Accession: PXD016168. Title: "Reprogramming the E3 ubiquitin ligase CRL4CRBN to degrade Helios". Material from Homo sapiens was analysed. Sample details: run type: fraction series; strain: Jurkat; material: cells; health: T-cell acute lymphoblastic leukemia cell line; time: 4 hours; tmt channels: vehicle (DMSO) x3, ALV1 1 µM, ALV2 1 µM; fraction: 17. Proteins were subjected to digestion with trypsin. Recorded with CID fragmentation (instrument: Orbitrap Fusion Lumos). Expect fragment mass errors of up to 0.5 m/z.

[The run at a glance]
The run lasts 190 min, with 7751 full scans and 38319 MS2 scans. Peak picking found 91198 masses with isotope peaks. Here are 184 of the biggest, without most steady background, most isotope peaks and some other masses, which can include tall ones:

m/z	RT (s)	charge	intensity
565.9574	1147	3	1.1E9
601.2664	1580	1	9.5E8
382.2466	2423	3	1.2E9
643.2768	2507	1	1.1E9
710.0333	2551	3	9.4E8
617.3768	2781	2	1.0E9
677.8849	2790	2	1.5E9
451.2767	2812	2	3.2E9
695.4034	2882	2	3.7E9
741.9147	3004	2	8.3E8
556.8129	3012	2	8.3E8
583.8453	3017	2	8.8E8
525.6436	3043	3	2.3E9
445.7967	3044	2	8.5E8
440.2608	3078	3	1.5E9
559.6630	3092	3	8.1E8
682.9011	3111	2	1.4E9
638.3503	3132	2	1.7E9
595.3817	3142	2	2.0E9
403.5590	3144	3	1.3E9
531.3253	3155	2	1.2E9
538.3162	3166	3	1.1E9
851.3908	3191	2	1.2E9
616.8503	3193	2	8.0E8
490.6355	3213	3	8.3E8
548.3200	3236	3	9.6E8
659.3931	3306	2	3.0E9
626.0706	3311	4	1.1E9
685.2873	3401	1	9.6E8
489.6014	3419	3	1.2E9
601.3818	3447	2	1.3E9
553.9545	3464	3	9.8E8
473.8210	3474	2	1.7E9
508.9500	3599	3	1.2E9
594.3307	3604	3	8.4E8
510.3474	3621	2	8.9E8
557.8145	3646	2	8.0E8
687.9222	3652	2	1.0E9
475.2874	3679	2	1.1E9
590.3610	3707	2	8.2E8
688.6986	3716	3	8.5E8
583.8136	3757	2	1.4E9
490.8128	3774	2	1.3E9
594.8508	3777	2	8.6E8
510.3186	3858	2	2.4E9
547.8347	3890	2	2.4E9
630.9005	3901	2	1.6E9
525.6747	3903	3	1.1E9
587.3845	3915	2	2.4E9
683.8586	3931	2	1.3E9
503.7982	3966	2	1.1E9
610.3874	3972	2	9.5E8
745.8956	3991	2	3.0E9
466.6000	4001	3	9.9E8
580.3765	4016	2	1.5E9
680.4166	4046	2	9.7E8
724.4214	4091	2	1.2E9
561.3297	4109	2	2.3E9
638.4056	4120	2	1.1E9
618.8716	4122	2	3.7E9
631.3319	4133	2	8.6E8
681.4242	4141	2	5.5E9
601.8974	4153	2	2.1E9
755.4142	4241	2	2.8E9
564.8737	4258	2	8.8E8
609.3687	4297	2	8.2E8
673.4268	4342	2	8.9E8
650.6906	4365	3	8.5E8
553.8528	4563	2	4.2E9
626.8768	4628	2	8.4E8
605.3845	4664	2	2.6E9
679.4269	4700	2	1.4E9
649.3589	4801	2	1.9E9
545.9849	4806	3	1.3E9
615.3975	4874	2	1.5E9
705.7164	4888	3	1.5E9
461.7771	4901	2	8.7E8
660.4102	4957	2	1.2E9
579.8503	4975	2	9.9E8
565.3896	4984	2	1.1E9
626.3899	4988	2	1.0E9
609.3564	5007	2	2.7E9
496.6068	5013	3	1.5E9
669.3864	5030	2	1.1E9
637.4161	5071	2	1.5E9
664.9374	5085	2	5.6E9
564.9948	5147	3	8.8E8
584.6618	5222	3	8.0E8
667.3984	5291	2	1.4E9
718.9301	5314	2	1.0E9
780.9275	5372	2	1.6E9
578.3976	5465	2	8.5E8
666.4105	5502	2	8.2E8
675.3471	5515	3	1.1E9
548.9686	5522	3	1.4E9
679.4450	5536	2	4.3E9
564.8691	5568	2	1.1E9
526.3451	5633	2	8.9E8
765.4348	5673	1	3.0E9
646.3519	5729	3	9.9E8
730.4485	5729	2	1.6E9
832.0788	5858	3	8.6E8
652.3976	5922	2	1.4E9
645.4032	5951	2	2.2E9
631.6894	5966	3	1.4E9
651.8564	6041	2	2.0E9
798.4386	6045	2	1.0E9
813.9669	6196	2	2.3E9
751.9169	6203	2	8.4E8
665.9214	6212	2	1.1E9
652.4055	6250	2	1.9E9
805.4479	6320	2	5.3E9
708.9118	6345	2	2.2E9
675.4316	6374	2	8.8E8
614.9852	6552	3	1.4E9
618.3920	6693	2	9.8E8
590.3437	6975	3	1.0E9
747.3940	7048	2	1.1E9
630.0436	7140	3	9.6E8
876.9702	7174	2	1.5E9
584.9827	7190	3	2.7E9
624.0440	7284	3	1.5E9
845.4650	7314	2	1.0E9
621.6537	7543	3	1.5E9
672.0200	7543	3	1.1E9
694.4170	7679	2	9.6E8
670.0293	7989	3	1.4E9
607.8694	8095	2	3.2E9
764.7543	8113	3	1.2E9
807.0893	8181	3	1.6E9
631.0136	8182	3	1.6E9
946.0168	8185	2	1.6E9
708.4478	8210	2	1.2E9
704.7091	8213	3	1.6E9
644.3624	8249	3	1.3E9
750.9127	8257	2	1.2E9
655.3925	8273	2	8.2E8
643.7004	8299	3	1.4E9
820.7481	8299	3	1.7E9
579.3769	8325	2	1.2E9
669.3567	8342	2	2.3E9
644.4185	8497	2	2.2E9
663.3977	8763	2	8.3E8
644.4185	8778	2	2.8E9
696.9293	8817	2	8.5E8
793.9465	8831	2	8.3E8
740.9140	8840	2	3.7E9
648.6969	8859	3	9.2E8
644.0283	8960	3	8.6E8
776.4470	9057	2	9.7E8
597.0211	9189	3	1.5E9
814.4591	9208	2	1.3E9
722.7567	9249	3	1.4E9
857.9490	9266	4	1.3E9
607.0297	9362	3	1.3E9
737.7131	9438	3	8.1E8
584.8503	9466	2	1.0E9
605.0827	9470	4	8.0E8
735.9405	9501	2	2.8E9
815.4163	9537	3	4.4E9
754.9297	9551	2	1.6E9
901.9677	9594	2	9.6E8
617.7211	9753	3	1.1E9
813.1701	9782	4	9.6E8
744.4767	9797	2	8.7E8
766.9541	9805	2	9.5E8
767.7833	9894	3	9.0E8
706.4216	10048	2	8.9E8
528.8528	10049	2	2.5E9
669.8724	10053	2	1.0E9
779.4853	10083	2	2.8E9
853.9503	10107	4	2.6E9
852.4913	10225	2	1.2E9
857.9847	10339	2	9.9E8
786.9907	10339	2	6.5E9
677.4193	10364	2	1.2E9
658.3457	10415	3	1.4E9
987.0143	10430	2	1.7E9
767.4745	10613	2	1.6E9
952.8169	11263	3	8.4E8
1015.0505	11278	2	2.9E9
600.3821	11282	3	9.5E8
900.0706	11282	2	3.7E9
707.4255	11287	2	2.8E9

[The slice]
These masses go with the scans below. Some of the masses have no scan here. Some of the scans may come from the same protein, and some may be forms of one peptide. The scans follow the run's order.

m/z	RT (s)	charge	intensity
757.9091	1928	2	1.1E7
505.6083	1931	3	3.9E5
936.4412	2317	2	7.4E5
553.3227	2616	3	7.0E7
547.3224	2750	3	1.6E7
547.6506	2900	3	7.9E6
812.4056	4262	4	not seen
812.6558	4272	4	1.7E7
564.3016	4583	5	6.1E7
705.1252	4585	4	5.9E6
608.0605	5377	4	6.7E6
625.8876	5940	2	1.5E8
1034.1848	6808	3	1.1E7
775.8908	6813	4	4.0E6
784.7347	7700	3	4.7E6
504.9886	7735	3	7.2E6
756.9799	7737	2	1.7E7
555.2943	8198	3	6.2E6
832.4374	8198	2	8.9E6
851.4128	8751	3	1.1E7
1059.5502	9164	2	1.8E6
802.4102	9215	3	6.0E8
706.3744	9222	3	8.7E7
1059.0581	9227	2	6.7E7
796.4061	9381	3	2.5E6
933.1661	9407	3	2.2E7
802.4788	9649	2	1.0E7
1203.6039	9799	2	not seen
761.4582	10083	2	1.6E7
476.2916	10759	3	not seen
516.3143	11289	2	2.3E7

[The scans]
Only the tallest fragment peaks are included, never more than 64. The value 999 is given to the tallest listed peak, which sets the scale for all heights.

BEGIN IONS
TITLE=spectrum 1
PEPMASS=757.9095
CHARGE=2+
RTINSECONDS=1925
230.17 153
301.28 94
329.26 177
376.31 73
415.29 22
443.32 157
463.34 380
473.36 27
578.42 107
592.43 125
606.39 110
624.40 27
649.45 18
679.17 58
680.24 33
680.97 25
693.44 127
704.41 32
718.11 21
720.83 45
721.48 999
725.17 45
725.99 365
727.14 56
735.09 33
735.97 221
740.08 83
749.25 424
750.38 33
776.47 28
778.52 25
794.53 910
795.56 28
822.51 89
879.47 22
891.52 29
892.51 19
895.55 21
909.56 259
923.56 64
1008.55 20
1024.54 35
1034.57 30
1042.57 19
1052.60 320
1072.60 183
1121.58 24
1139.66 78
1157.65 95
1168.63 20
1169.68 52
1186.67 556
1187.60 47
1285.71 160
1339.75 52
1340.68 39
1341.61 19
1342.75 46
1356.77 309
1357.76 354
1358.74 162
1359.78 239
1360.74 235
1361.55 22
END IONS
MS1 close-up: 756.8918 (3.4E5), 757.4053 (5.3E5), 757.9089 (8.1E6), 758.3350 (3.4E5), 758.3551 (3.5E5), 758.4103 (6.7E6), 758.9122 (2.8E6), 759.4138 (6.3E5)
Fragment matches: {"376.31": "y1+ +K(+229.16)", "463.34": "y2+ +S", "592.43": "y3+ +E", "693.44": "y4+ +T", "794.53": "y5+ +T", "909.56": "y6+ +D", "1072.60": "y7+ +Y", "1186.67": "y8+ +N", "329.26": "b1+ +(+229.16)-V", "443.32": "b2+ +N", "606.39": "b3+ +Y", "721.48": "b4+ +D", "822.51": "b5+ +T", "923.56": "b6+ +T", "1052.60": "b7+ +E", "1139.66": "b8+ +S", "776.47": "y5-H2O+", "891.52": "y6-H2O+", "1168.63": "y8-H2O+", "1169.68": "y8-NH3+", "704.41": "b4-NH3+", "1034.57": "b7-H2O+", "1121.58": "b8-H2O+", "301.28": "a1+", "415.29": "a2+", "578.42": "a3+", "895.55": "a6+", "1024.54": "a7+", "749.25": "precursor-H2O++", "795.56": "y5+ 13C", "1187.60": "y8+ 13C"}
Candidate peptides:
#1 (+229.16)-VNYDTTESK(+229.16) - 99%
Protein: U1 small nuclear ribonucleoprotein 70 kDa (SNRNP70, P08621)

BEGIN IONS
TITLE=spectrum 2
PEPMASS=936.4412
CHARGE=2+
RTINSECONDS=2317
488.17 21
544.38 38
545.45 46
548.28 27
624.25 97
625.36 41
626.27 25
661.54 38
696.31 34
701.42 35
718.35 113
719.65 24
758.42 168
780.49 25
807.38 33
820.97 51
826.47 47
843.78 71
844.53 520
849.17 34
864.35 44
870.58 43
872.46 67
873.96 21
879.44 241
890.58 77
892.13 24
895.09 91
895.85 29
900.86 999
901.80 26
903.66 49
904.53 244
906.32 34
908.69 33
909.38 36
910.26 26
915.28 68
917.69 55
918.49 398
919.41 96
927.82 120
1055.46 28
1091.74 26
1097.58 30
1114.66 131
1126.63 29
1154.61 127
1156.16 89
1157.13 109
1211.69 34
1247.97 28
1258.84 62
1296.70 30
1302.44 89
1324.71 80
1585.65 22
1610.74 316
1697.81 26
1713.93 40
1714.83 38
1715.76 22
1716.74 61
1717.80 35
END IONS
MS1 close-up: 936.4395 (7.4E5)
Fragment matches: no ion series assigned
Candidate peptides: no peptide assigned

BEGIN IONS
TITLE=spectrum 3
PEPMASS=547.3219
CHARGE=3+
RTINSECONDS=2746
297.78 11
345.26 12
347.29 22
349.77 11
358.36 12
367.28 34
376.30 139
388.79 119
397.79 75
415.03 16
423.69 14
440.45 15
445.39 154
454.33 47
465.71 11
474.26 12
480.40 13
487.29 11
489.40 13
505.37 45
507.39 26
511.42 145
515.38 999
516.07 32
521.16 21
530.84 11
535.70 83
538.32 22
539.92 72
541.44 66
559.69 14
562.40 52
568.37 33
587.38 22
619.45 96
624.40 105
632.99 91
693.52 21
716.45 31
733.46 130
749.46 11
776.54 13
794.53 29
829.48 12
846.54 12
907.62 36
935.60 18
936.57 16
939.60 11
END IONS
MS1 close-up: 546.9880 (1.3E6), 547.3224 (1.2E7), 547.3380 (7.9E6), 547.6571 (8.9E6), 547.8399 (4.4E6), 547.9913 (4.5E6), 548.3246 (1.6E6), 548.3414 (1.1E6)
Fragment matches: {"376.30": "y1+ +K(+229.16)", "505.37": "y2+ +E", "562.40": "y3+ +G", "619.45": "y4+ +G", "733.46": "y5+ +N", "846.54": "y6+ +I", "693.52": "b4+", "347.29": "b4++", "794.53": "b5+ +T", "397.79": "b5++", "907.62": "b6+ +I", "454.33": "b6++", "511.42": "b7++ +N", "539.92": "b8++ +G", "568.37": "b9++ +G", "632.99": "b10++ +E", "716.45": "y5-NH3+", "388.79": "b5-H2O++", "445.39": "b6-H2O++", "541.44": "precursor-H2O+++"}
Candidate peptides:
#1 (+229.16)-HINVTINGGEK(+229.16) - 99%
Protein: Multidrug resistance-associated protein 1 (ABCC1, P33527)

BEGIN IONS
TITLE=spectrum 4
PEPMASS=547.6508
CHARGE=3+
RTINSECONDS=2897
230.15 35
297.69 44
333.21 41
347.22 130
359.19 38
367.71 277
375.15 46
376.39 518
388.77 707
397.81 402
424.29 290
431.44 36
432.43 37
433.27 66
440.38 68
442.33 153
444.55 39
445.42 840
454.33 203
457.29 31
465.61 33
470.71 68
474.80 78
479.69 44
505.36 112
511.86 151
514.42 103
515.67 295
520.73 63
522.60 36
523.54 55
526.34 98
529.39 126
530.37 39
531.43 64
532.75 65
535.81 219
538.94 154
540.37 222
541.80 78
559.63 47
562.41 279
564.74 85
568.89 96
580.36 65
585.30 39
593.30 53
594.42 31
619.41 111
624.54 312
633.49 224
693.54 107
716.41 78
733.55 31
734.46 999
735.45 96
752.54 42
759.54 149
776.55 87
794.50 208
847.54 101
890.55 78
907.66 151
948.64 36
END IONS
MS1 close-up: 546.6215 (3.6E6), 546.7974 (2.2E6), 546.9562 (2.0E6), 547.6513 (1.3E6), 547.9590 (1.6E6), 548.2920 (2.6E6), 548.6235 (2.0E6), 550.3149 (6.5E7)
Against scan 3, the neutral mass is about 0.99 Da heavier. Shared peaks include that scan's b6+, b6++, b7++, b8++, y1+, y2+, y3+ and y4+.
Fragment matches: {"376.39": "y1+ +K(+229.16)", "505.36": "y2+ +E", "562.41": "y3+ +G", "619.41": "y4+ +G", "734.46": "y5+ +N(+0.98)", "367.71": "y5++", "847.54": "y6+ +I", "424.29": "y6++", "948.64": "y7+ +T", "474.80": "y7++", "693.54": "b4+", "347.22": "b4++", "794.50": "b5+ +T", "397.81": "b5++", "907.66": "b6+ +I", "454.33": "b6++", "511.86": "b7++ +N(+0.98)", "540.37": "b8++ +G", "568.89": "b9++ +G", "633.49": "b10++ +E", "716.41": "y5-H2O+", "776.55": "b5-H2O+", "388.77": "b5-H2O++", "890.55": "b6-NH3+", "445.42": "b6-H2O++", "624.54": "b10-H2O++", "735.45": "y5+ 13C"}
Candidate peptides:
#1 (+229.16)-HINVTIN(+0.98)GGEK(+229.16) - 99%
Protein: Multidrug resistance-associated protein 1 (ABCC1, P33527)

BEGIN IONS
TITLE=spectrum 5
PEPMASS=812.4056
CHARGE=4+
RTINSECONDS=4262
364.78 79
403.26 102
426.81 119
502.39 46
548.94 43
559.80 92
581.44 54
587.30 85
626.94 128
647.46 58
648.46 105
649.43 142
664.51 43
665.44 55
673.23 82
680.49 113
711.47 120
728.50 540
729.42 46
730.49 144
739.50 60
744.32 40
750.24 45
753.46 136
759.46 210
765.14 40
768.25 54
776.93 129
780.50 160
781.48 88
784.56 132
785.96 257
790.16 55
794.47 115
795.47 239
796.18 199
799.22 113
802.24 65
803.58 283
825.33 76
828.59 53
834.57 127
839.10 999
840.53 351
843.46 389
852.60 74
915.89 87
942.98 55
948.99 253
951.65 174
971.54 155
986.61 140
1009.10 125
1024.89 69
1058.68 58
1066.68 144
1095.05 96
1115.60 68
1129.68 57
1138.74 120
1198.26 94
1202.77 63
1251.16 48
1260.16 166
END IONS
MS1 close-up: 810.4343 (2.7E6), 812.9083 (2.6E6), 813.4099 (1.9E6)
Fragment matches: {"403.26": "y3+ +LDR", "502.39": "y4+ +V", "728.50": "y6+ +PE", "364.78": "y6++", "843.46": "y7+ +D", "971.54": "y8+ +Q", "1058.68": "y9+ +S", "1115.60": "y10+ +G", "785.96": "y14++", "1198.26": "y21++", "799.22": "y21+++", "852.60": "b6+", "426.81": "b6++", "548.94": "b8++ +PF", "626.94": "b9++ +R", "739.50": "b11++ +PQ", "803.58": "b12++ +Q", "839.10": "b13++ +A", "559.80": "b13+++", "951.65": "b15++ +PQ", "1009.10": "b16++ +D", "1066.68": "b17++ +D", "1095.05": "b18++ +G", "1138.74": "b19++ +S", "1202.77": "b20++ +Q", "1260.16": "b21++ +D", "840.53": "b21+++", "776.93": "y14-H2O++", "1129.68": "b19-H2O++", "1251.16": "b21-H2O++", "673.23": "b16+++ or y12++", "711.47": "y6-NH3+ or b17+++", "729.42": "y6+ 13C"}
Candidate peptides:
#1 (+229.16)-VHGSLEPFRPQQAPQDDGSQDPEVLDR - 99%
Protein: PWWP domain-containing protein 2B (PWWP2B, Q6NUJ5)

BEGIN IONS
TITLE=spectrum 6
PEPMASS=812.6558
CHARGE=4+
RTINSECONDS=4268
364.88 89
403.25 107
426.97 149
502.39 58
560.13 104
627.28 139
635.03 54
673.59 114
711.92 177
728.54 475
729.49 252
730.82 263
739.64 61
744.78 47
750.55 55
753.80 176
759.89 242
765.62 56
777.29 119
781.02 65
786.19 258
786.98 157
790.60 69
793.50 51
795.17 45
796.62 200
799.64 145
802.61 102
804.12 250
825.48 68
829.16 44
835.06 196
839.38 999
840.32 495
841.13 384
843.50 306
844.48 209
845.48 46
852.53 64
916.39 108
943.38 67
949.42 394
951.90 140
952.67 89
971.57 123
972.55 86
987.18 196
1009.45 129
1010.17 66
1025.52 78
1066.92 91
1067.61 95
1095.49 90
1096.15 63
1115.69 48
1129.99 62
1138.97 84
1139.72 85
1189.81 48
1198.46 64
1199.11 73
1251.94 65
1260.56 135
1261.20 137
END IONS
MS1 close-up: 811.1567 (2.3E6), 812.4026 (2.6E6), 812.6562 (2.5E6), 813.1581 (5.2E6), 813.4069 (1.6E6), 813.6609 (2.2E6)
Fragment matches: {"403.25": "y3+ +LDR", "502.39": "y4+ +V", "728.54": "y6+ +PE", "364.88": "y6++", "843.50": "y7+ +D", "971.57": "y8+ +Q", "1115.69": "y10+ +GS", "786.19": "y14++", "799.64": "y21+++", "852.53": "b6+", "426.97": "b6++", "627.28": "b9++ +PFR", "739.64": "b11++ +PQ", "804.12": "b12++ +Q(+0.98)", "839.38": "b13++ +A", "951.90": "b15++ +PQ", "1009.45": "b16++ +D", "711.92": "b17+++ +D", "1095.49": "b18++ +G", "1138.97": "b19++ +S", "759.89": "b19+++", "802.61": "b20+++ +Q", "1260.56": "b21++ +D", "916.39": "b23+++ +PE", "987.18": "b25+++ +VL", "825.48": "y7-H2O+", "1189.81": "y21-H2O++", "673.59": "y12++ or b16+++", "949.42": "b24+++ or b7+", "729.49": "y6+ 13C", "844.48": "y7+ 13C", "972.55": "y8+ 13C"}
Candidate peptides:
#1 (+229.16)-VHGSLEPFRPQQ(+0.98)APQDDGSQDPEVLDR - 40%
#2 (+229.16)-VHGSLEPFRPQ(+0.98)QAPQDDGSQDPEVLDR - 40%
Protein: PWWP domain-containing protein 2B (PWWP2B, Q6NUJ5), if the peptide is right

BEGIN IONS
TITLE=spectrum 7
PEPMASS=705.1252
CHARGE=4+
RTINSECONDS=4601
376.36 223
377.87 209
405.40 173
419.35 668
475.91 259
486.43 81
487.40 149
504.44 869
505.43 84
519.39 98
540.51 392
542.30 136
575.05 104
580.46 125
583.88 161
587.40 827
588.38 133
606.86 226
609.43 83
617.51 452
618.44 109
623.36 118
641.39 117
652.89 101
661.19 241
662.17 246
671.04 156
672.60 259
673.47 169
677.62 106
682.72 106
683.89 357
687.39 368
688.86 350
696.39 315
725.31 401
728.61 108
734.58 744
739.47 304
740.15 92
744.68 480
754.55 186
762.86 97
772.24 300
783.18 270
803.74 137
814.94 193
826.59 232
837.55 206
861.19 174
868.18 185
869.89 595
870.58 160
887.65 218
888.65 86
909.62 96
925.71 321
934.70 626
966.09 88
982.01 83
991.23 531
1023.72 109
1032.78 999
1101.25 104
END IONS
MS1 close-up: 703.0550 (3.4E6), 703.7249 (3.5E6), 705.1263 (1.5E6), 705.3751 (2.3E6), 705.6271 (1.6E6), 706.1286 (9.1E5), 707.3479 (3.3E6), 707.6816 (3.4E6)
Fragment matches: {"376.36": "y1+ +K(+229.16)", "504.44": "y2+ +Q", "617.51": "y3+ +I", "754.55": "y4+ +H", "783.18": "y11++", "826.59": "y12++ +S", "869.89": "y13++ +S", "934.70": "y14++ +E", "991.23": "y15++ +L", "744.68": "y17+++ +LH", "587.40": "b3+ +(+229.16)-DIE", "837.55": "b5+ +LH", "419.35": "b5++", "475.91": "b6++ +L", "540.51": "b7++ +E", "583.88": "b8++ +S", "803.74": "b12++", "868.18": "b13++ +E", "1032.78": "b16++ +TLD", "688.86": "b16+++", "1101.25": "b17++ +H", "734.58": "b17+++", "772.24": "b18+++ +I", "486.43": "y2-H2O+", "671.04": "b10++ or y9++", "739.47": "y10++ or b11++", "505.43": "y2+ 13C", "588.38": "b3+ 13C", "618.44": "y3+ 13C"}
Candidate peptides:
#1 (+229.16)-DIELHLESSSHQETLDHIQK(+229.16) - 99%
Protein: DBIRD complex subunit ZNF326 (ZNF326, Q5BKZ1)

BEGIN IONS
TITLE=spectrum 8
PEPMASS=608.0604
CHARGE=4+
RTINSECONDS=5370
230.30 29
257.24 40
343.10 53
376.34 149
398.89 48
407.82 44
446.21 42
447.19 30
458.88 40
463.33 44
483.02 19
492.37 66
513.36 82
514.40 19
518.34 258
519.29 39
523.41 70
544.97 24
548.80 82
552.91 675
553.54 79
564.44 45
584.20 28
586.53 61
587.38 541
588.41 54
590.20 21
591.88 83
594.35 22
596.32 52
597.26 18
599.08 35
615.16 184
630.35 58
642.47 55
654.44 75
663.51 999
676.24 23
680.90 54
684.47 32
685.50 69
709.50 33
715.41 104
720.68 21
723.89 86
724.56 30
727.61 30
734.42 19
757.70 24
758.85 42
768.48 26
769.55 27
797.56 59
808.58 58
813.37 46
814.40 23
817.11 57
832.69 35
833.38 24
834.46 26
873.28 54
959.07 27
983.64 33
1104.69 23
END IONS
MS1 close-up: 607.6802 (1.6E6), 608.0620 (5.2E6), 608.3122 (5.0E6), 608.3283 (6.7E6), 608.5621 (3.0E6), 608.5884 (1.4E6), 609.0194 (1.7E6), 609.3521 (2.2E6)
Fragment matches: {"376.34": "y1+ +K(+229.16)", "513.36": "y2+ +H", "685.50": "y4+ +GN(+0.98)", "663.51": "y10++", "587.38": "b3+ +(+229.16)-LED", "734.42": "b4+ +F", "1104.69": "b7+ +RVD", "552.91": "b7++", "715.41": "b10++ +PPM", "808.58": "b12++ +GE", "959.07": "b15++ +EGN(+0.98)", "615.16": "y9++ or y14+++", "514.40": "y2+ 13C", "588.41": "b3+ 13C"}
Candidate peptides:
#1 (+229.16)-LEDFRVDPPMGEEGN(+0.98)HK(+229.16) - 90%
Protein: La-related protein 1 (LARP1, Q6PKG0)

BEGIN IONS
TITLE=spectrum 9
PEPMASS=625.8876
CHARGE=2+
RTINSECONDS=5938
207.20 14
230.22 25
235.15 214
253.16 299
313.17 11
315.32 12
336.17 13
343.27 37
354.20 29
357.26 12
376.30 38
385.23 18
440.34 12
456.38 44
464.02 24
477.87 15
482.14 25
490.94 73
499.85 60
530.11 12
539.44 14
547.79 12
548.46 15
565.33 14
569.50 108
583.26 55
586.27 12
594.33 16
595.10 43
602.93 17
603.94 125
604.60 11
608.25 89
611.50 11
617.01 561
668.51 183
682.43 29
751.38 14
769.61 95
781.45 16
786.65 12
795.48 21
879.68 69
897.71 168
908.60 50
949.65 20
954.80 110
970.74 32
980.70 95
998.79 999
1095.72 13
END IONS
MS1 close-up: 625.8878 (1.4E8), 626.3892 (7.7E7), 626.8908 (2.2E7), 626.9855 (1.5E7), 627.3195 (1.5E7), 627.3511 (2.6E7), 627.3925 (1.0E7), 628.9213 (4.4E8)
Fragment matches: {"253.16": "y2+ +PH", "354.20": "y3+ +T", "482.14": "y4+ +Q", "583.26": "y5+ +T", "682.43": "y6+ +V", "795.48": "y7+ +I", "908.60": "y8+ +L", "343.27": "b1+ +(+229.16)-I", "456.38": "b2+ +L", "569.50": "b3+ +I", "668.51": "b4+ +V", "769.61": "b5+ +T", "897.71": "b6+ +Q", "998.79": "b7+ +T", "1095.72": "b8+ +P", "235.15": "y2-H2O+", "879.68": "b6-H2O+", "980.70": "b7-H2O+", "970.74": "a7+", "617.01": "precursor-H2O++"}
Candidate peptides:
#1 (+229.16)-ILIVTQTPH - 99%
Protein: La-related protein 1 (LARP1, Q6PKG0)

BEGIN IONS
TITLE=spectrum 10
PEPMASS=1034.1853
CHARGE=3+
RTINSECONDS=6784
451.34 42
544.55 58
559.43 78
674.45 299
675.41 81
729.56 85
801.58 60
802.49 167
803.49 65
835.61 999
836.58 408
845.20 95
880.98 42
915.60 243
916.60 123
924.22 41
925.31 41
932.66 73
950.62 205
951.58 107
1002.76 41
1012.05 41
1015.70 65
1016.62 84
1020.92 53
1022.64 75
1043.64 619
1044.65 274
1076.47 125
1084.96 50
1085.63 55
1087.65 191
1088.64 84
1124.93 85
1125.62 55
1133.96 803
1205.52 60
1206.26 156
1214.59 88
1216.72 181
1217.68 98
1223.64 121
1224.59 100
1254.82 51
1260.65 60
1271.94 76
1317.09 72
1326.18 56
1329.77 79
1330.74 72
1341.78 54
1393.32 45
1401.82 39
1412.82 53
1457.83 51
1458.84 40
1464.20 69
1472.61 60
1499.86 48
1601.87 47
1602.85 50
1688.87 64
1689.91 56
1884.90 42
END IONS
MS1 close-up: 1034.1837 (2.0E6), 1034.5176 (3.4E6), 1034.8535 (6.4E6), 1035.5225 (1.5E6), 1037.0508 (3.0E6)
Fragment matches: {"451.34": "y3+ +YLR", "835.61": "y7+", "950.62": "y8+ +D", "1087.65": "y9+ +H", "544.55": "y9++", "1216.72": "y10+ +E", "1329.77": "y11+ +L", "1457.83": "y13+ +GA", "729.56": "y13++", "1601.87": "y15+ +GS", "801.58": "y15++", "1688.87": "y16+ +S", "845.20": "y16++", "924.22": "y18++ +SA", "1214.59": "y23++", "1271.94": "y24++ +D", "559.43": "b3+ +(+229.16)-SIE", "674.45": "b4+ +D", "802.49": "b5+ +Q", "915.60": "b6+ +L", "1043.64": "b7+ +Q", "1254.82": "b9+ +PN", "1341.78": "b10+ +S", "1412.82": "b11+ +A", "1499.86": "b12+ +S", "1884.90": "b17+", "1076.47": "b19++ +EH", "1133.96": "b20++ +D", "932.66": "y8-H2O+", "1015.70": "a7+", "1124.93": "b20-H2O++ or b20-NH3++", "675.41": "b4+ 13C", "803.49": "b5+ 13C", "836.58": "y7+ 13C", "916.60": "b6+ 13C", "951.58": "y8+ 13C", "1044.65": "b7+ 13C", "1088.64": "y9+ 13C", "1217.68": "y10+ 13C", "1330.74": "y11+ 13C", "1458.84": "y13+ 13C", "1602.85": "y15+ 13C", "1689.91": "y16+ 13C"}
Candidate peptides:
#1 (+229.16)-SIEDQLQPNSASGSGALEHDPSSIYLR - 99%
Protein: HEAT repeat-containing protein 5B (HEATR5B, Q9P2D3)

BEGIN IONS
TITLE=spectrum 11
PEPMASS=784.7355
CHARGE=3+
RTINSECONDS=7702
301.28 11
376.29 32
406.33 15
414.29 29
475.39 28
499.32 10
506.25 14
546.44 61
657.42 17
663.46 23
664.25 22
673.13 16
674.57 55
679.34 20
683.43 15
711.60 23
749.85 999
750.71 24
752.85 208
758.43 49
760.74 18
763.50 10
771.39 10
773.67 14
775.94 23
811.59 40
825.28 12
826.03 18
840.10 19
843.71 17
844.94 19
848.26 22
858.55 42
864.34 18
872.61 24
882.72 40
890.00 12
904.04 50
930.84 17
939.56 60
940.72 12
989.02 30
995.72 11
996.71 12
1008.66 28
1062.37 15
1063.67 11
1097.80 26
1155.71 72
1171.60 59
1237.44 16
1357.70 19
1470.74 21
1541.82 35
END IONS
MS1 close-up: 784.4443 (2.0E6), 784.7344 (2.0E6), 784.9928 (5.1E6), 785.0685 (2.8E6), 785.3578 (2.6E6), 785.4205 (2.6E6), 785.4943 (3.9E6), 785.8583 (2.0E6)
Fragment matches: {"376.29": "y1+ +K(+229.16)", "475.39": "y2+ +V", "546.44": "y3+ +A", "674.57": "y4+ +Q", "811.59": "y5+ +H", "882.72": "y6+ +A", "1008.66": "b8+", "1171.60": "b9+ +Y", "1357.70": "b10+ +W", "1470.74": "b11+ +I", "1541.82": "b12+ +A", "904.04": "b14++ +HQ", "939.56": "b15++ +A", "989.02": "b16++ +V"}
Candidate peptides:
#1 (+229.16)-MMGDEGSAYWIAHQAVK(+229.16) - 99%
Protein: N-acetyl-D-glucosamine kinase (NAGK, Q9UJ70)

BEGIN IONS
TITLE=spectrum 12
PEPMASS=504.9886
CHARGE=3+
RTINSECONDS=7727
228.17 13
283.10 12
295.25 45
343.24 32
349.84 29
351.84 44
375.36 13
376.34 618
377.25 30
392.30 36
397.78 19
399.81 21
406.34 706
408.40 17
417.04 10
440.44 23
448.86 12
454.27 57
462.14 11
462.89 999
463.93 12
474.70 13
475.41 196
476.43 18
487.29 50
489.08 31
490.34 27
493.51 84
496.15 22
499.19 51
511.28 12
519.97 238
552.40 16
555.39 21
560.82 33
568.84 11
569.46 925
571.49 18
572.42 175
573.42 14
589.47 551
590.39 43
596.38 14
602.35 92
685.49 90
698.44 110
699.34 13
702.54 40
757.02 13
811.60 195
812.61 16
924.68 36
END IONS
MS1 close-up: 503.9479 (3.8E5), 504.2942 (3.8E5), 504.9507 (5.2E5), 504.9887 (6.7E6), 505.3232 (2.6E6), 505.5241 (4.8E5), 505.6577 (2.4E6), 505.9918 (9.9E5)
Fragment matches: {"376.34": "y1+ +K(+229.16)", "475.41": "y2+ +V", "589.47": "y3+ +N", "295.25": "y3++", "702.54": "y4+ +L", "351.84": "y4++", "487.29": "b3+ +(+229.16)-VSA", "698.44": "b5+ +PN", "349.84": "b5++", "811.60": "b6+ +L", "406.34": "b6++", "924.68": "b7+ +L", "462.89": "b7++", "519.97": "b8++ +N", "569.46": "b9++ +V", "572.42": "y3-NH3+", "685.49": "y4-NH3+", "499.19": "precursor-H2O+++", "377.25": "y1+ 13C", "476.43": "y2+ 13C", "573.42": "y3-NH3+ 13C", "590.39": "y3+ 13C", "699.34": "b5+ 13C", "812.61": "b6+ 13C"}
Candidate peptides:
#1 (+229.16)-VSAPNLLNVK(+229.16) - 95%
Protein: Ribosome quality control complex subunit NEMF (NEMF, O60524)

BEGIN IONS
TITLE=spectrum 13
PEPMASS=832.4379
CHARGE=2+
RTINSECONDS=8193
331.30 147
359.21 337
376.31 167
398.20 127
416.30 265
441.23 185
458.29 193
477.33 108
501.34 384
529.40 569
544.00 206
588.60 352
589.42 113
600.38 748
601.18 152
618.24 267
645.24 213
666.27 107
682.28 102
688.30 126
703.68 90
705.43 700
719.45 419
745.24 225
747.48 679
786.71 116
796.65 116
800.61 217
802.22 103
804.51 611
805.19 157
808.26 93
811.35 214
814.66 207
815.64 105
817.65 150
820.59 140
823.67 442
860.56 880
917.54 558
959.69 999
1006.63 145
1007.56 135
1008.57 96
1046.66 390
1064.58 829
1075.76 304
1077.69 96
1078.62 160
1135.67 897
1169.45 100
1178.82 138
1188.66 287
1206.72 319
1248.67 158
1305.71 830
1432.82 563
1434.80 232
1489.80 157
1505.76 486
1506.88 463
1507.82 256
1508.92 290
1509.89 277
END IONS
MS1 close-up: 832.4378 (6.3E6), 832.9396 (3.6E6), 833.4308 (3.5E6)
Fragment matches: {"458.29": "y4+", "618.24": "y5+ +C(+57.02)", "705.43": "y6+ +S", "804.51": "y7+ +V", "917.54": "y8+ +L", "1064.58": "y9+ +F", "1135.67": "y10+ +A", "1248.67": "y11+ +L", "1305.71": "y12+ +G", "359.21": "b1+ +(+229.16)-E", "416.30": "b2+ +G", "529.40": "b3+ +L", "600.38": "b4+ +A", "747.48": "b5+ +F", "860.56": "b6+ +L", "959.69": "b7+ +V", "1046.66": "b8+ +S", "1206.72": "b9+ +C(+57.02)", "1432.82": "b11+ +PE", "1489.80": "b12+ +G", "441.23": "y4-NH3+", "688.30": "y6-NH3+", "1188.66": "b9-H2O+", "331.30": "a1+", "501.34": "a3+", "823.67": "precursor-H2O++"}
Candidate peptides:
#1 (+229.16)-EGLAFLVSC(+57.02)PEGR - 99%
Protein: PWWP domain-containing protein 2B (PWWP2B, Q6NUJ5)

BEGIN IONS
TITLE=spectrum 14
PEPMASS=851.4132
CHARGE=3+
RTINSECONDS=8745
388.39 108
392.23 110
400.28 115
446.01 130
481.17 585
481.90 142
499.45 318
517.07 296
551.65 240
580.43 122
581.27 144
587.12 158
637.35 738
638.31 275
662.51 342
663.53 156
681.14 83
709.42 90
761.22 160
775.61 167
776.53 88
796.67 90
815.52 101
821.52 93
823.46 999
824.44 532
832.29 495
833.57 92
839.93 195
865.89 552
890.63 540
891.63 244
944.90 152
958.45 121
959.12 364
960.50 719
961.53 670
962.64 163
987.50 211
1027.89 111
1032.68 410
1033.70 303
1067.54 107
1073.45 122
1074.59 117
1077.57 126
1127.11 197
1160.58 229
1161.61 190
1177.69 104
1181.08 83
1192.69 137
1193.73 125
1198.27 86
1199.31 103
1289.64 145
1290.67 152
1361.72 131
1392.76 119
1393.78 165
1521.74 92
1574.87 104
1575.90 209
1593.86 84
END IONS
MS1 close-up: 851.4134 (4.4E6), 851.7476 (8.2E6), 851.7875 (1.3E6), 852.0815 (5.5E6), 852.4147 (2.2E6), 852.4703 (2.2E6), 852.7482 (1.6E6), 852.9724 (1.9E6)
Fragment matches: {"580.43": "y5+", "637.35": "y6+ +G", "823.46": "y7+ +W", "960.50": "y8+ +H", "1073.45": "y9+ +L", "1160.58": "y10+ +S", "1289.64": "y11+ +E", "681.14": "y12++ +A", "761.22": "y13++ +C(+57.02)", "796.67": "y14++ +A", "832.29": "y15++ +A", "1027.89": "y18++ +YLD", "400.28": "b2+ +(+229.16)-AV", "499.45": "b3+ +V", "662.51": "b4+ +Y", "775.61": "b5+ +L", "890.63": "b6+ +D", "446.01": "b6++", "1032.68": "b8+ +AA", "517.07": "b8++", "1192.69": "b9+ +C(+57.02)", "1392.76": "b11+ +AE", "865.89": "b14++ +SLH", "958.45": "b15++ +W", "1574.87": "b13-H2O+", "638.31": "y6+ 13C", "663.53": "b4+ 13C", "776.53": "b5+ 13C", "824.44": "y7+ 13C", "891.63": "b6+ 13C", "1033.70": "b8+ 13C", "1161.61": "y10+ 13C", "1193.73": "b9+ 13C"}
Candidate peptides:
#1 (+229.16)-AVVYLDAAC(+57.02)AESLHWGC(+57.02)GSTR - 99%
Protein: Sec1 family domain-containing protein 2 (SCFD2, Q8WU76)

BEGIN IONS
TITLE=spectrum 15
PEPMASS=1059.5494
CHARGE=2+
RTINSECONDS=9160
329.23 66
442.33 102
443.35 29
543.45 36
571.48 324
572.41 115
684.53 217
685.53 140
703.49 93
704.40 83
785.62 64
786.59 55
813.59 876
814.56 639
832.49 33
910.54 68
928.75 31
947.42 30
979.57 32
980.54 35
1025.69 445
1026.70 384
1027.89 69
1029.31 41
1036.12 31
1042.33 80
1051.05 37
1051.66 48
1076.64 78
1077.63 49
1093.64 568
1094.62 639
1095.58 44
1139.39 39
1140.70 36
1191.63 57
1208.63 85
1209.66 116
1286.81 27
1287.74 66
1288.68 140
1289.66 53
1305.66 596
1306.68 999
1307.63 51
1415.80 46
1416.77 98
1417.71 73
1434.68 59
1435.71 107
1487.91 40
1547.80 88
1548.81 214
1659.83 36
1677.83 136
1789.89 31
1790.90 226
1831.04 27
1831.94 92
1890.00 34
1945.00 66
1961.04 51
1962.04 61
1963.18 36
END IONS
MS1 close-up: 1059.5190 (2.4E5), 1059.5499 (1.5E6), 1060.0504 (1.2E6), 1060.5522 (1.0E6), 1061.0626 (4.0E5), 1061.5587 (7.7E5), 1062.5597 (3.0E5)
Fragment matches: {"703.49": "y6+", "832.49": "y7+ +E", "979.57": "y8+ +F", "1093.64": "y9+ +N", "1208.63": "y10+ +N(+0.98)", "1305.66": "y11+ +P", "1434.68": "y12+ +E", "1547.80": "y13+ +L", "1789.89": "y15+ +LE", "329.23": "b1+ +(+229.16)-V", "442.33": "b2+ +L", "571.48": "b3+ +E", "684.53": "b4+ +L", "813.59": "b5+ +E", "910.54": "b6+ +P", "1025.69": "b7+ +N(+0.98)", "1286.81": "b9+ +NF", "1415.80": "b10+ +E", "1831.04": "b14+", "1076.64": "y9-NH3+", "1191.63": "y10-NH3+", "1287.74": "y11-H2O+", "1288.68": "y11-NH3+", "1416.77": "y12-H2O+", "1659.83": "y14-NH3+", "543.45": "a3+", "785.62": "a5+", "443.35": "b2+ 13C", "572.41": "b3+ 13C", "1077.63": "y9-NH3+ 13C", "1289.66": "y11-NH3+ 13C"}
Candidate peptides:
#1 (+229.16)-VLELEPN(+0.98)NFEATNELR - 99%
Protein: RNA polymerase II-associated protein 3 (RPAP3, Q9H6T3)

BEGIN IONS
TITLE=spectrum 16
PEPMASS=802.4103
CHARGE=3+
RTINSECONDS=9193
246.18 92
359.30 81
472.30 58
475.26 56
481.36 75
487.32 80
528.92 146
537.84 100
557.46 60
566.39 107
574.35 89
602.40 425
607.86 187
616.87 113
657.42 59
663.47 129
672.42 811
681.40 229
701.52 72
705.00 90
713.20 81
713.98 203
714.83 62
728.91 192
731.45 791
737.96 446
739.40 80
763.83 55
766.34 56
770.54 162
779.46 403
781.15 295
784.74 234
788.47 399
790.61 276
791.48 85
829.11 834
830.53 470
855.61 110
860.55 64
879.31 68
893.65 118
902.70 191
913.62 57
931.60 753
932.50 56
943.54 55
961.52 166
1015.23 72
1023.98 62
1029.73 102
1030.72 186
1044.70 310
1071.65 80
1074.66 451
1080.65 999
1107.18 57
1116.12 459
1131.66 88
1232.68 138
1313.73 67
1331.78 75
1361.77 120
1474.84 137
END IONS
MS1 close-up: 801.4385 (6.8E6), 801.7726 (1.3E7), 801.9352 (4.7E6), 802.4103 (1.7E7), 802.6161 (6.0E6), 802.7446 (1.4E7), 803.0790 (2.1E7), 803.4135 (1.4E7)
Fragment matches: {"246.18": "y2+ +AR", "359.30": "y3+ +L", "487.32": "y4+ +Q", "602.40": "y5+ +D", "731.45": "y6+ +E", "830.53": "y7+ +V", "931.60": "y8+ +T", "1044.70": "y9+ +I", "1331.78": "y12+ +GTE", "860.55": "b5+", "961.52": "b6+ +T", "481.36": "b6++", "1074.66": "b7+ +L", "537.84": "b7++", "1131.66": "b8+ +G", "566.39": "b8++", "1232.68": "b9+ +T", "616.87": "b9++", "1361.77": "b10+ +E", "681.40": "b10++", "1474.84": "b11+ +I", "737.96": "b11++", "788.47": "b12++ +T", "902.70": "b14++ +VE", "1023.98": "b16++ +DQ", "1080.65": "b17++ +L", "1116.12": "b18++ +A", "913.62": "y8-H2O+", "1313.73": "y12-H2O+", "657.42": "y12-H2O++", "713.98": "y13-H2O++", "943.54": "b6-H2O+", "607.86": "b9-H2O++", "672.42": "b10-H2O++", "728.91": "b11-H2O++", "779.46": "b12-H2O++", "829.11": "b13-H2O++", "893.65": "b14-H2O++", "1015.23": "b16-H2O++", "1071.65": "b17-H2O++", "1107.18": "b18-H2O++", "932.50": "y8+ 13C"}
Candidate peptides:
#1 (+229.16)-WNTDNTLGTEITVEDQLAR - 99%
Protein: Non-selective voltage-gated ion channel VDAC1 (VDAC1, P21796)

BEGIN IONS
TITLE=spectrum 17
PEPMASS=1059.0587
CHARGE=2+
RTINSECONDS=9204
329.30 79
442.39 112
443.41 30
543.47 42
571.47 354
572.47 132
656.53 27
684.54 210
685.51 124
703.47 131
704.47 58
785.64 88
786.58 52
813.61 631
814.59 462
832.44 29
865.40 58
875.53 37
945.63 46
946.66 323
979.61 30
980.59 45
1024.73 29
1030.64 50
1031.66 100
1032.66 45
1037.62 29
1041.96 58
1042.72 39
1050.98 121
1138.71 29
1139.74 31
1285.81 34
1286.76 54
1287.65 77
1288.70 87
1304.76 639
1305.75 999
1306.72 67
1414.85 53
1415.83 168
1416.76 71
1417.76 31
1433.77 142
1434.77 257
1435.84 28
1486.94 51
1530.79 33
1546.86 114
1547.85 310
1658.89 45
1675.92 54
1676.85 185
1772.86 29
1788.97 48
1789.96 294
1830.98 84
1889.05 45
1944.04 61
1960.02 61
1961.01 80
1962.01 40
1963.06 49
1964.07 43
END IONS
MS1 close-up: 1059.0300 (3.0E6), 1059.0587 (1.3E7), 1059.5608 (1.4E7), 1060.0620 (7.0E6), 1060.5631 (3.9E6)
Compared with scan 15, this peptide measures about 0.98 Da lighter. Recurring here: scan 15's b1+, b2+, b3+, b4+, b5+, y6+, y7+ and y8+.
Fragment matches: {"703.47": "y6+", "832.44": "y7+ +E", "979.61": "y8+ +F", "1304.76": "y11+ +PNN", "1433.77": "y12+ +E", "1546.86": "y13+ +L", "1675.92": "y14+ +E", "1788.97": "y15+ +L", "329.30": "b1+ +(+229.16)-V", "442.39": "b2+ +L", "571.47": "b3+ +E", "684.54": "b4+ +L", "813.61": "b5+ +E", "1024.73": "b7+ +PN", "1138.71": "b8+ +N", "1285.81": "b9+ +F", "1414.85": "b10+ +E", "1286.76": "y11-H2O+", "1287.65": "y11-NH3+", "1415.83": "y12-H2O+", "1658.89": "y14-NH3+", "543.47": "a3+", "656.53": "a4+", "785.64": "a5+", "1050.98": "precursor-NH3++", "443.41": "b2+ 13C", "572.47": "b3+ 13C", "685.51": "b4+ 13C", "704.47": "y6+ 13C"}
Candidate peptides:
#1 (+229.16)-VLELEPNNFEATNELR - 99%
Protein: RNA polymerase II-associated protein 3 (RPAP3, Q9H6T3)

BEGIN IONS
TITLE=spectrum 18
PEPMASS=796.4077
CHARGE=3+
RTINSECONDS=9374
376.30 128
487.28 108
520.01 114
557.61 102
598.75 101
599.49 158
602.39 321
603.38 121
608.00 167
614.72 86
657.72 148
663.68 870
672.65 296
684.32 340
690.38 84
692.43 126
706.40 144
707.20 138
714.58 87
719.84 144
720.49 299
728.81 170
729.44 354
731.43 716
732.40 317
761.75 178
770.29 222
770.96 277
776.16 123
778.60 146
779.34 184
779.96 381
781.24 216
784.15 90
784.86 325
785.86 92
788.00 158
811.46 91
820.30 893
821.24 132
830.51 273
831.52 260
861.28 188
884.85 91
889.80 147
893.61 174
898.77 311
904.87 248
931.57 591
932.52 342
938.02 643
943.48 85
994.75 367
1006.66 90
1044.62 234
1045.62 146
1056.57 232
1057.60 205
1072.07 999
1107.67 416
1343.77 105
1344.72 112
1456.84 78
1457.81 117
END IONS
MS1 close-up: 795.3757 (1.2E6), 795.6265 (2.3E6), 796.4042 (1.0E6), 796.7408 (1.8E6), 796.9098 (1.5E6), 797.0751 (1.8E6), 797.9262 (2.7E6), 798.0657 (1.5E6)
Fragment matches: {"487.28": "y4+", "602.39": "y5+ +D", "731.43": "y6+ +E", "830.51": "y7+ +V", "931.57": "y8+ +T", "1044.62": "y9+ +I", "943.48": "b6+", "1056.57": "b7+ +L", "608.00": "b9++ +GT", "1343.77": "b10+ +E", "672.65": "b10++", "1456.84": "b11+ +I", "728.81": "b11++", "779.34": "b12++ +T", "893.61": "b14++ +VE", "732.40": "y6+ 13C", "932.52": "y8+ 13C", "1045.62": "y9+ 13C"}
Candidate peptides:
#1 (+229.16)-WNTDNT(-18.01)LGTEITVEDQLAR - 45%
#2 (+229.16)-WNTDNTLGT(-18.01)EITVEDQLAR - 20%
#3 (+229.16)-WNTD(-18.01)NTLGTEITVEDQLAR - 10%
#4 (+229.16)-WNT(-18.01)DNTLGTEITVEDQLAR - 5%
Positional isomers that this scan does not fully resolve.
Protein: Non-selective voltage-gated ion channel VDAC1 (VDAC1, P21796)

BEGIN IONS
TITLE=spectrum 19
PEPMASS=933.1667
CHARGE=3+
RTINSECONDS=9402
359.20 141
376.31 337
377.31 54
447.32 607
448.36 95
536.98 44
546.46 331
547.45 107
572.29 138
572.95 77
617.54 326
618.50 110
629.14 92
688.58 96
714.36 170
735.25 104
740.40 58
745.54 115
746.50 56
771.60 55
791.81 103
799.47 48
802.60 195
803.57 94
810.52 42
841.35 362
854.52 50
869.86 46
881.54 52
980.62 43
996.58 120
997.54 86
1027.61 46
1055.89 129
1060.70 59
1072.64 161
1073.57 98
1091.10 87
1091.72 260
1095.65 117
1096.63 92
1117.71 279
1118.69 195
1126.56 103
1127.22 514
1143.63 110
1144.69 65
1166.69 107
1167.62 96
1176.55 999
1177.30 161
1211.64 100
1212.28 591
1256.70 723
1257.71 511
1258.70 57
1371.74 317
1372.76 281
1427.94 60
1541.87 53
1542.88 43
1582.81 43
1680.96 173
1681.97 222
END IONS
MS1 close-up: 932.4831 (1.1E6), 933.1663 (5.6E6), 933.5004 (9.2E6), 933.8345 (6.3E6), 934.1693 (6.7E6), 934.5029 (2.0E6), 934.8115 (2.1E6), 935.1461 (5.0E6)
Fragment matches: {"376.31": "y1+ +K(+229.16)", "447.32": "y2+ +A", "546.46": "y3+ +V", "617.54": "y4+ +A", "688.58": "y5+ +A", "745.54": "y6+ +G", "802.60": "y7+ +G", "1060.70": "y9+ +EE", "1117.71": "y10+ +G", "714.36": "y13++ +PLV", "1541.87": "y14+ +D", "771.60": "y14++", "359.20": "b1+ +(+229.16)-E", "799.47": "b6+", "1072.64": "b8+ +C(+57.02)L", "536.98": "b8++", "1143.63": "b9+ +A", "1256.70": "b10+ +I", "629.14": "b10++", "1371.74": "b11+ +D", "735.25": "b12++ +P", "791.81": "b13++ +L", "1680.96": "b14+ +V", "841.35": "b14++", "869.86": "b15++ +G", "1055.89": "b19++", "1176.55": "b22++ +AAV", "1211.64": "b23++ +A", "854.52": "y16-H2O++", "1126.56": "b21++ or b9-NH3+", "377.31": "y1+ 13C", "448.36": "y2+ 13C", "547.45": "y3+ 13C", "618.50": "y4+ 13C", "746.50": "y6+ 13C", "803.57": "y7+ 13C", "1073.57": "b8+ 13C", "1118.69": "y10+ 13C", "1144.69": "b9+ 13C", "1257.71": "b10+ 13C", "1372.76": "b11+ 13C", "1542.88": "y14+ 13C", "1681.97": "b14+ 13C"}
Candidate peptides:
#1 (+229.16)-EPGSQAC(+57.02)LAIDPLVGEEGGAAVAK(+229.16) - 99%
Protein: Interleukin-17 receptor A (IL17RA, Q96F46)

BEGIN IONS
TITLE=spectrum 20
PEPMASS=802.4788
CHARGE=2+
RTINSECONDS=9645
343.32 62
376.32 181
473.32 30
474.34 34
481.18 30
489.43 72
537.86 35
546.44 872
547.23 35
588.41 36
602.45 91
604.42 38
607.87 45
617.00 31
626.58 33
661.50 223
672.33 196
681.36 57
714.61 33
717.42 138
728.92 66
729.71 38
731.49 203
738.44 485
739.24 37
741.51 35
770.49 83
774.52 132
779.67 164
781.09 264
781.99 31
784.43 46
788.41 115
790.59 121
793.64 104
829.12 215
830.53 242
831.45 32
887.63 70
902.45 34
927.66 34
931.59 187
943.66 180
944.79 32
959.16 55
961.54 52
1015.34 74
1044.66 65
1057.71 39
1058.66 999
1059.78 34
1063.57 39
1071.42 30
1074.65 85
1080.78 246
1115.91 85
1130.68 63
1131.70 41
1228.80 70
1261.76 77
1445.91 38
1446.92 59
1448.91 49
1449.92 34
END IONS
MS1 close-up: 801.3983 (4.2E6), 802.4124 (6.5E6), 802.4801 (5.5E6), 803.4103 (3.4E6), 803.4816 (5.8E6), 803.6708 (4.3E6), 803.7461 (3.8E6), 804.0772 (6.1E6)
Fragment matches: {"376.32": "y1+ +K(+229.16)", "489.43": "y2+ +I", "546.44": "y3+ +G", "661.50": "y4+ +N(+0.98)", "774.52": "y5+ +L", "887.63": "y6+ +I", "1130.68": "y8+ +NE", "1261.76": "y9+ +M", "343.32": "b1+ +(+229.16)-L", "474.34": "b2+ +M", "588.41": "b3+ +N", "717.42": "b4+ +E", "830.53": "b5+ +I", "943.66": "b6+ +L", "1058.66": "b7+ +N(+0.98)", "1228.80": "b9+ +GI", "793.64": "precursor-H2O++", "831.45": "b5+ 13C", "944.79": "b6+ 13C", "1059.78": "b7+ 13C", "1131.70": "y8+ 13C"}
Candidate peptides:
#1 (+229.16)-LMNEILN(+0.98)GIK(+229.16) - 99%
Protein: Multidrug resistance-associated protein 1 (ABCC1, P33527)

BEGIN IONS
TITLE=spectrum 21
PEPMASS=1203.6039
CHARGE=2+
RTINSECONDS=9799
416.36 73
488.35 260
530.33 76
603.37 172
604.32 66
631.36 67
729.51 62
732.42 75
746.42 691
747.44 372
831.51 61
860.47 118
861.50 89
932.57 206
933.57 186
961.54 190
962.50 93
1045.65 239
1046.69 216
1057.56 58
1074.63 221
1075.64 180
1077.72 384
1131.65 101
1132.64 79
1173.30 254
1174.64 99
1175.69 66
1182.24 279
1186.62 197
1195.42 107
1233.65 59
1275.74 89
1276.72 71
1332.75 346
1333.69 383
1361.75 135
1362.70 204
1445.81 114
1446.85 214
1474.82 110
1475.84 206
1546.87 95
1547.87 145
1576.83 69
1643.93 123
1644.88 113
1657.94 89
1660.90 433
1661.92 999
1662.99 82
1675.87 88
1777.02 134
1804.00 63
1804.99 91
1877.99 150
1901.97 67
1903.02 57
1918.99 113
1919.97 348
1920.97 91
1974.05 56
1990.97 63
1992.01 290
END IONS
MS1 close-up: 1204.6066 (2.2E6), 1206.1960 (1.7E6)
Relative to scan 16, the neutral mass is about 0.98 Da heavier. The peaks in common include scan 16's b5+, b6+, b7+, b8+, b10+ and b11+.
Fragment matches: {"488.35": "y4+", "603.37": "y5+ +D", "732.42": "y6+ +E", "831.51": "y7+ +V", "932.57": "y8+ +T", "1045.65": "y9+ +I", "1174.64": "y10+ +E", "1275.74": "y11+ +T", "1332.75": "y12+ +G", "1445.81": "y13+ +L", "1546.87": "y14+ +T", "1660.90": "y15+ +N", "1990.97": "y18+ +NTD", "416.36": "b1+ +(+229.16)-W", "530.33": "b2+ +N", "631.36": "b3+ +T", "746.42": "b4+ +D", "860.47": "b5+ +N", "961.54": "b6+ +T", "1074.63": "b7+ +L", "1131.65": "b8+ +G", "1361.75": "b10+ +TE", "1474.82": "b11+ +I", "1804.00": "b14+ +TVE", "1918.99": "b15+ +D", "1643.93": "y15-NH3+", "1974.05": "y18-NH3+", "729.51": "b4-NH3+", "1057.56": "b7-NH3+", "1657.94": "b13-NH3+", "1901.97": "b15-NH3+", "1333.69": "a10+", "1446.85": "a11+", "1547.87": "a12+", "604.32": "y5+ 13C", "747.44": "b4+ 13C", "962.50": "b6+ 13C", "1075.64": "b7+ 13C", "1132.64": "b8+ 13C", "1175.69": "y10+ 13C", "1276.72": "y11+ 13C", "1644.88": "y15-NH3+ 13C", "1903.02": "b15-NH3+ 13C"}
Candidate peptides:
#1 (+229.16)-WNTDNTLGTEITVEDQ(+0.98)LAR - 95%
Protein: Non-selective voltage-gated ion channel VDAC1 (VDAC1, P21796)

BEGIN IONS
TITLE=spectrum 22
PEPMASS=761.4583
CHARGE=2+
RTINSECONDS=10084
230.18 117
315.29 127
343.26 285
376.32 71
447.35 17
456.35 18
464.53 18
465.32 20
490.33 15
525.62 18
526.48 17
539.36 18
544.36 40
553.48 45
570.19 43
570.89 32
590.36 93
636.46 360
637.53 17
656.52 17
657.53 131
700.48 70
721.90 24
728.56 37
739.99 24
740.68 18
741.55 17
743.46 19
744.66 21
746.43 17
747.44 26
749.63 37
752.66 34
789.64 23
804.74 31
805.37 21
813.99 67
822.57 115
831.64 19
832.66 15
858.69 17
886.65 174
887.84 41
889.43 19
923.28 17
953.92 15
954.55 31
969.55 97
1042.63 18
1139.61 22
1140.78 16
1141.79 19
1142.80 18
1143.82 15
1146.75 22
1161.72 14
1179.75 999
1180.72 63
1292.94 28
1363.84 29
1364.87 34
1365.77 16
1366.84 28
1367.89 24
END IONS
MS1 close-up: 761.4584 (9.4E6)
Fragment matches: {"376.32": "y1+ +K(+229.16)", "539.36": "y2+ +Y", "636.46": "y3+ +P", "822.57": "y5+ +GE", "969.55": "y6+ +F", "1179.75": "y8+ +PL", "590.36": "y8++", "343.26": "b1+ +(+229.16)-I", "553.48": "b3+ +PL", "700.48": "b4+ +F", "886.65": "b6+ +GE", "1146.75": "b8+ +PY", "747.44": "y4-H2O+", "315.29": "a1+", "752.66": "precursor-H2O++", "637.53": "y3+ 13C", "887.84": "b6+ 13C", "1180.72": "y8+ 13C"}
Candidate peptides:
#1 (+229.16)-IPLFGEPYK(+229.16) - 99%
Protein: AF4/FMR2 family member 1 (AFF1, P51825)

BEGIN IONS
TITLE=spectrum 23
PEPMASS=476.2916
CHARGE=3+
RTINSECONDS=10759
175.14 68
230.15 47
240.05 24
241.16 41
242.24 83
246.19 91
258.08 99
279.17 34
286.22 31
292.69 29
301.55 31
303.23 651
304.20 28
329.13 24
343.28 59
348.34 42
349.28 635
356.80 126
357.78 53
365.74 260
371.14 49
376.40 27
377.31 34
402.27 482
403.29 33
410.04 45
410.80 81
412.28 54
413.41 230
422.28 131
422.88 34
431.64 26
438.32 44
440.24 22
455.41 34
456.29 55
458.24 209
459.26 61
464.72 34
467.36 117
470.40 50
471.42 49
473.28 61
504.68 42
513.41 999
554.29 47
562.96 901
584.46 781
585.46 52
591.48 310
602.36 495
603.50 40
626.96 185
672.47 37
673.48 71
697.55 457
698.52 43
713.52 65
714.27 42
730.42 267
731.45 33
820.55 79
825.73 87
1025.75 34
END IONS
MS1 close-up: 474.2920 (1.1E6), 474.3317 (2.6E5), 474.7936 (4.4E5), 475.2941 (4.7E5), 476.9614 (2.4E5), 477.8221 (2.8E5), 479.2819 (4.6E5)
Fragment matches: {"175.14": "y1+ +R", "246.19": "y2+ +A", "303.23": "y3+ +G", "402.27": "y4+ +V", "473.28": "y5+ +A", "602.36": "y6+ +E", "730.42": "y7+ +Q", "365.74": "y7++", "422.28": "y8++ +L", "343.28": "b1+ +(+229.16)-L", "584.46": "b4+ +GAL", "697.55": "b5+ +L", "349.28": "b5++", "825.73": "b6+ +Q", "1025.75": "b8+ +EA", "513.41": "b8++", "562.96": "b9++ +V", "591.48": "b10++ +G", "626.96": "b11++ +A", "286.22": "y3-NH3+", "456.29": "y5-NH3+", "356.80": "y7-H2O++", "413.41": "b6++ or y8-H2O++", "403.29": "y4+ 13C", "585.46": "b4+ 13C", "603.50": "y6+ 13C", "698.52": "b5+ 13C", "731.45": "y7+ 13C"}
Candidate peptides:
#1 (+229.16)-LGALLQEAVGAR - 99%
Protein: FHF complex subunit HOOK-interacting protein 2B (FHIP2B, Q86V87)

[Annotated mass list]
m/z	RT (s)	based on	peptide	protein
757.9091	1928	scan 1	(+229.16)-VNYDTTESK(+229.16)	SNRNP70
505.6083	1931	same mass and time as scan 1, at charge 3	(+229.16)-VNYDTTESK(+229.16)	SNRNP70
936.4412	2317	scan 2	unknown	-
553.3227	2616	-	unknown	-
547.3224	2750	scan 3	(+229.16)-HINVTINGGEK(+229.16)	ABCC1
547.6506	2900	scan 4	(+229.16)-HINVTIN(+0.98)GGEK(+229.16)	ABCC1
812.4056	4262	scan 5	(+229.16)-VHGSLEPFRPQQAPQDDGSQDPEVLDR	PWWP2B
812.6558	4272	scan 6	(+229.16)-VHGSLEPFRPQQ(+0.98)APQDDGSQDPEVLDR (only a guess)	PWWP2B, if the peptide is right
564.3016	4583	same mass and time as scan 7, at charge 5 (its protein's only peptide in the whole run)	(+229.16)-DIELHLESSSHQETLDHIQK(+229.16)	ZNF326 (rests on one peptide)
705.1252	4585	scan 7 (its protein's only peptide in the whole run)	(+229.16)-DIELHLESSSHQETLDHIQK(+229.16)	ZNF326 (rests on one peptide)
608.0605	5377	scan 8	(+229.16)-LEDFRVDPPMGEEGN(+0.98)HK(+229.16)	LARP1
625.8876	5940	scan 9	(+229.16)-ILIVTQTPH	LARP1
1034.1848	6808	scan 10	(+229.16)-SIEDQLQPNSASGSGALEHDPSSIYLR	HEATR5B
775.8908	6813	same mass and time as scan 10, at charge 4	(+229.16)-SIEDQLQPNSASGSGALEHDPSSIYLR	HEATR5B
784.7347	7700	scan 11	(+229.16)-MMGDEGSAYWIAHQAVK(+229.16)	NAGK
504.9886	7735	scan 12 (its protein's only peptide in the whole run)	(+229.16)-VSAPNLLNVK(+229.16)	NEMF (rests on one peptide)
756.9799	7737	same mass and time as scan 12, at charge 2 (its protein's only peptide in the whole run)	(+229.16)-VSAPNLLNVK(+229.16)	NEMF (rests on one peptide)
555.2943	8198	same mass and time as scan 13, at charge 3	(+229.16)-EGLAFLVSC(+57.02)PEGR	PWWP2B
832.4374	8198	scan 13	(+229.16)-EGLAFLVSC(+57.02)PEGR	PWWP2B
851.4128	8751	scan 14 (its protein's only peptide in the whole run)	(+229.16)-AVVYLDAAC(+57.02)AESLHWGC(+57.02)GSTR	SCFD2 (rests on one peptide)
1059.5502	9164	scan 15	(+229.16)-VLELEPN(+0.98)NFEATNELR	RPAP3
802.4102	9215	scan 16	(+229.16)-WNTDNTLGTEITVEDQLAR	VDAC1
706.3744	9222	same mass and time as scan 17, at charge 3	(+229.16)-VLELEPNNFEATNELR	RPAP3
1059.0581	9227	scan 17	(+229.16)-VLELEPNNFEATNELR	RPAP3
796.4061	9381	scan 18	(+229.16)-WNTDNT(-18.01)LGTEITVEDQLAR (site uncertain)	VDAC1
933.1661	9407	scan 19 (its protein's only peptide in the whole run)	(+229.16)-EPGSQAC(+57.02)LAIDPLVGEEGGAAVAK(+229.16)	IL17RA (rests on one peptide)
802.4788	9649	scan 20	(+229.16)-LMNEILN(+0.98)GIK(+229.16)	ABCC1
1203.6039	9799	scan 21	(+229.16)-WNTDNTLGTEITVEDQ(+0.98)LAR	VDAC1
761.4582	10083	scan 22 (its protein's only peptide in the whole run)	(+229.16)-IPLFGEPYK(+229.16)	AFF1 (rests on one peptide)
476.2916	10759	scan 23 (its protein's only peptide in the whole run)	(+229.16)-LGALLQEAVGAR	FHIP2B (rests on one peptide)
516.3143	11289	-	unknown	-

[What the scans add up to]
- Scans 3, 4 and 20: 2 peptides of Multidrug resistance-associated protein 1 (ABCC1, P33527). These scans cover residues 504-513 and 1312-1322 of its 1531 residues.
- Scans 5 and 13: 2 peptides of PWWP domain-containing protein 2B (PWWP2B, Q6NUJ5). These scans cover residues 273-299 and 402-414 of its 590 residues. Scan 6 may belong here too.
- Scans 8 and 9: 2 peptides of La-related protein 1 (LARP1, Q6PKG0). These scans cover residues 643-651 and 1021-1037 of its 1096 residues.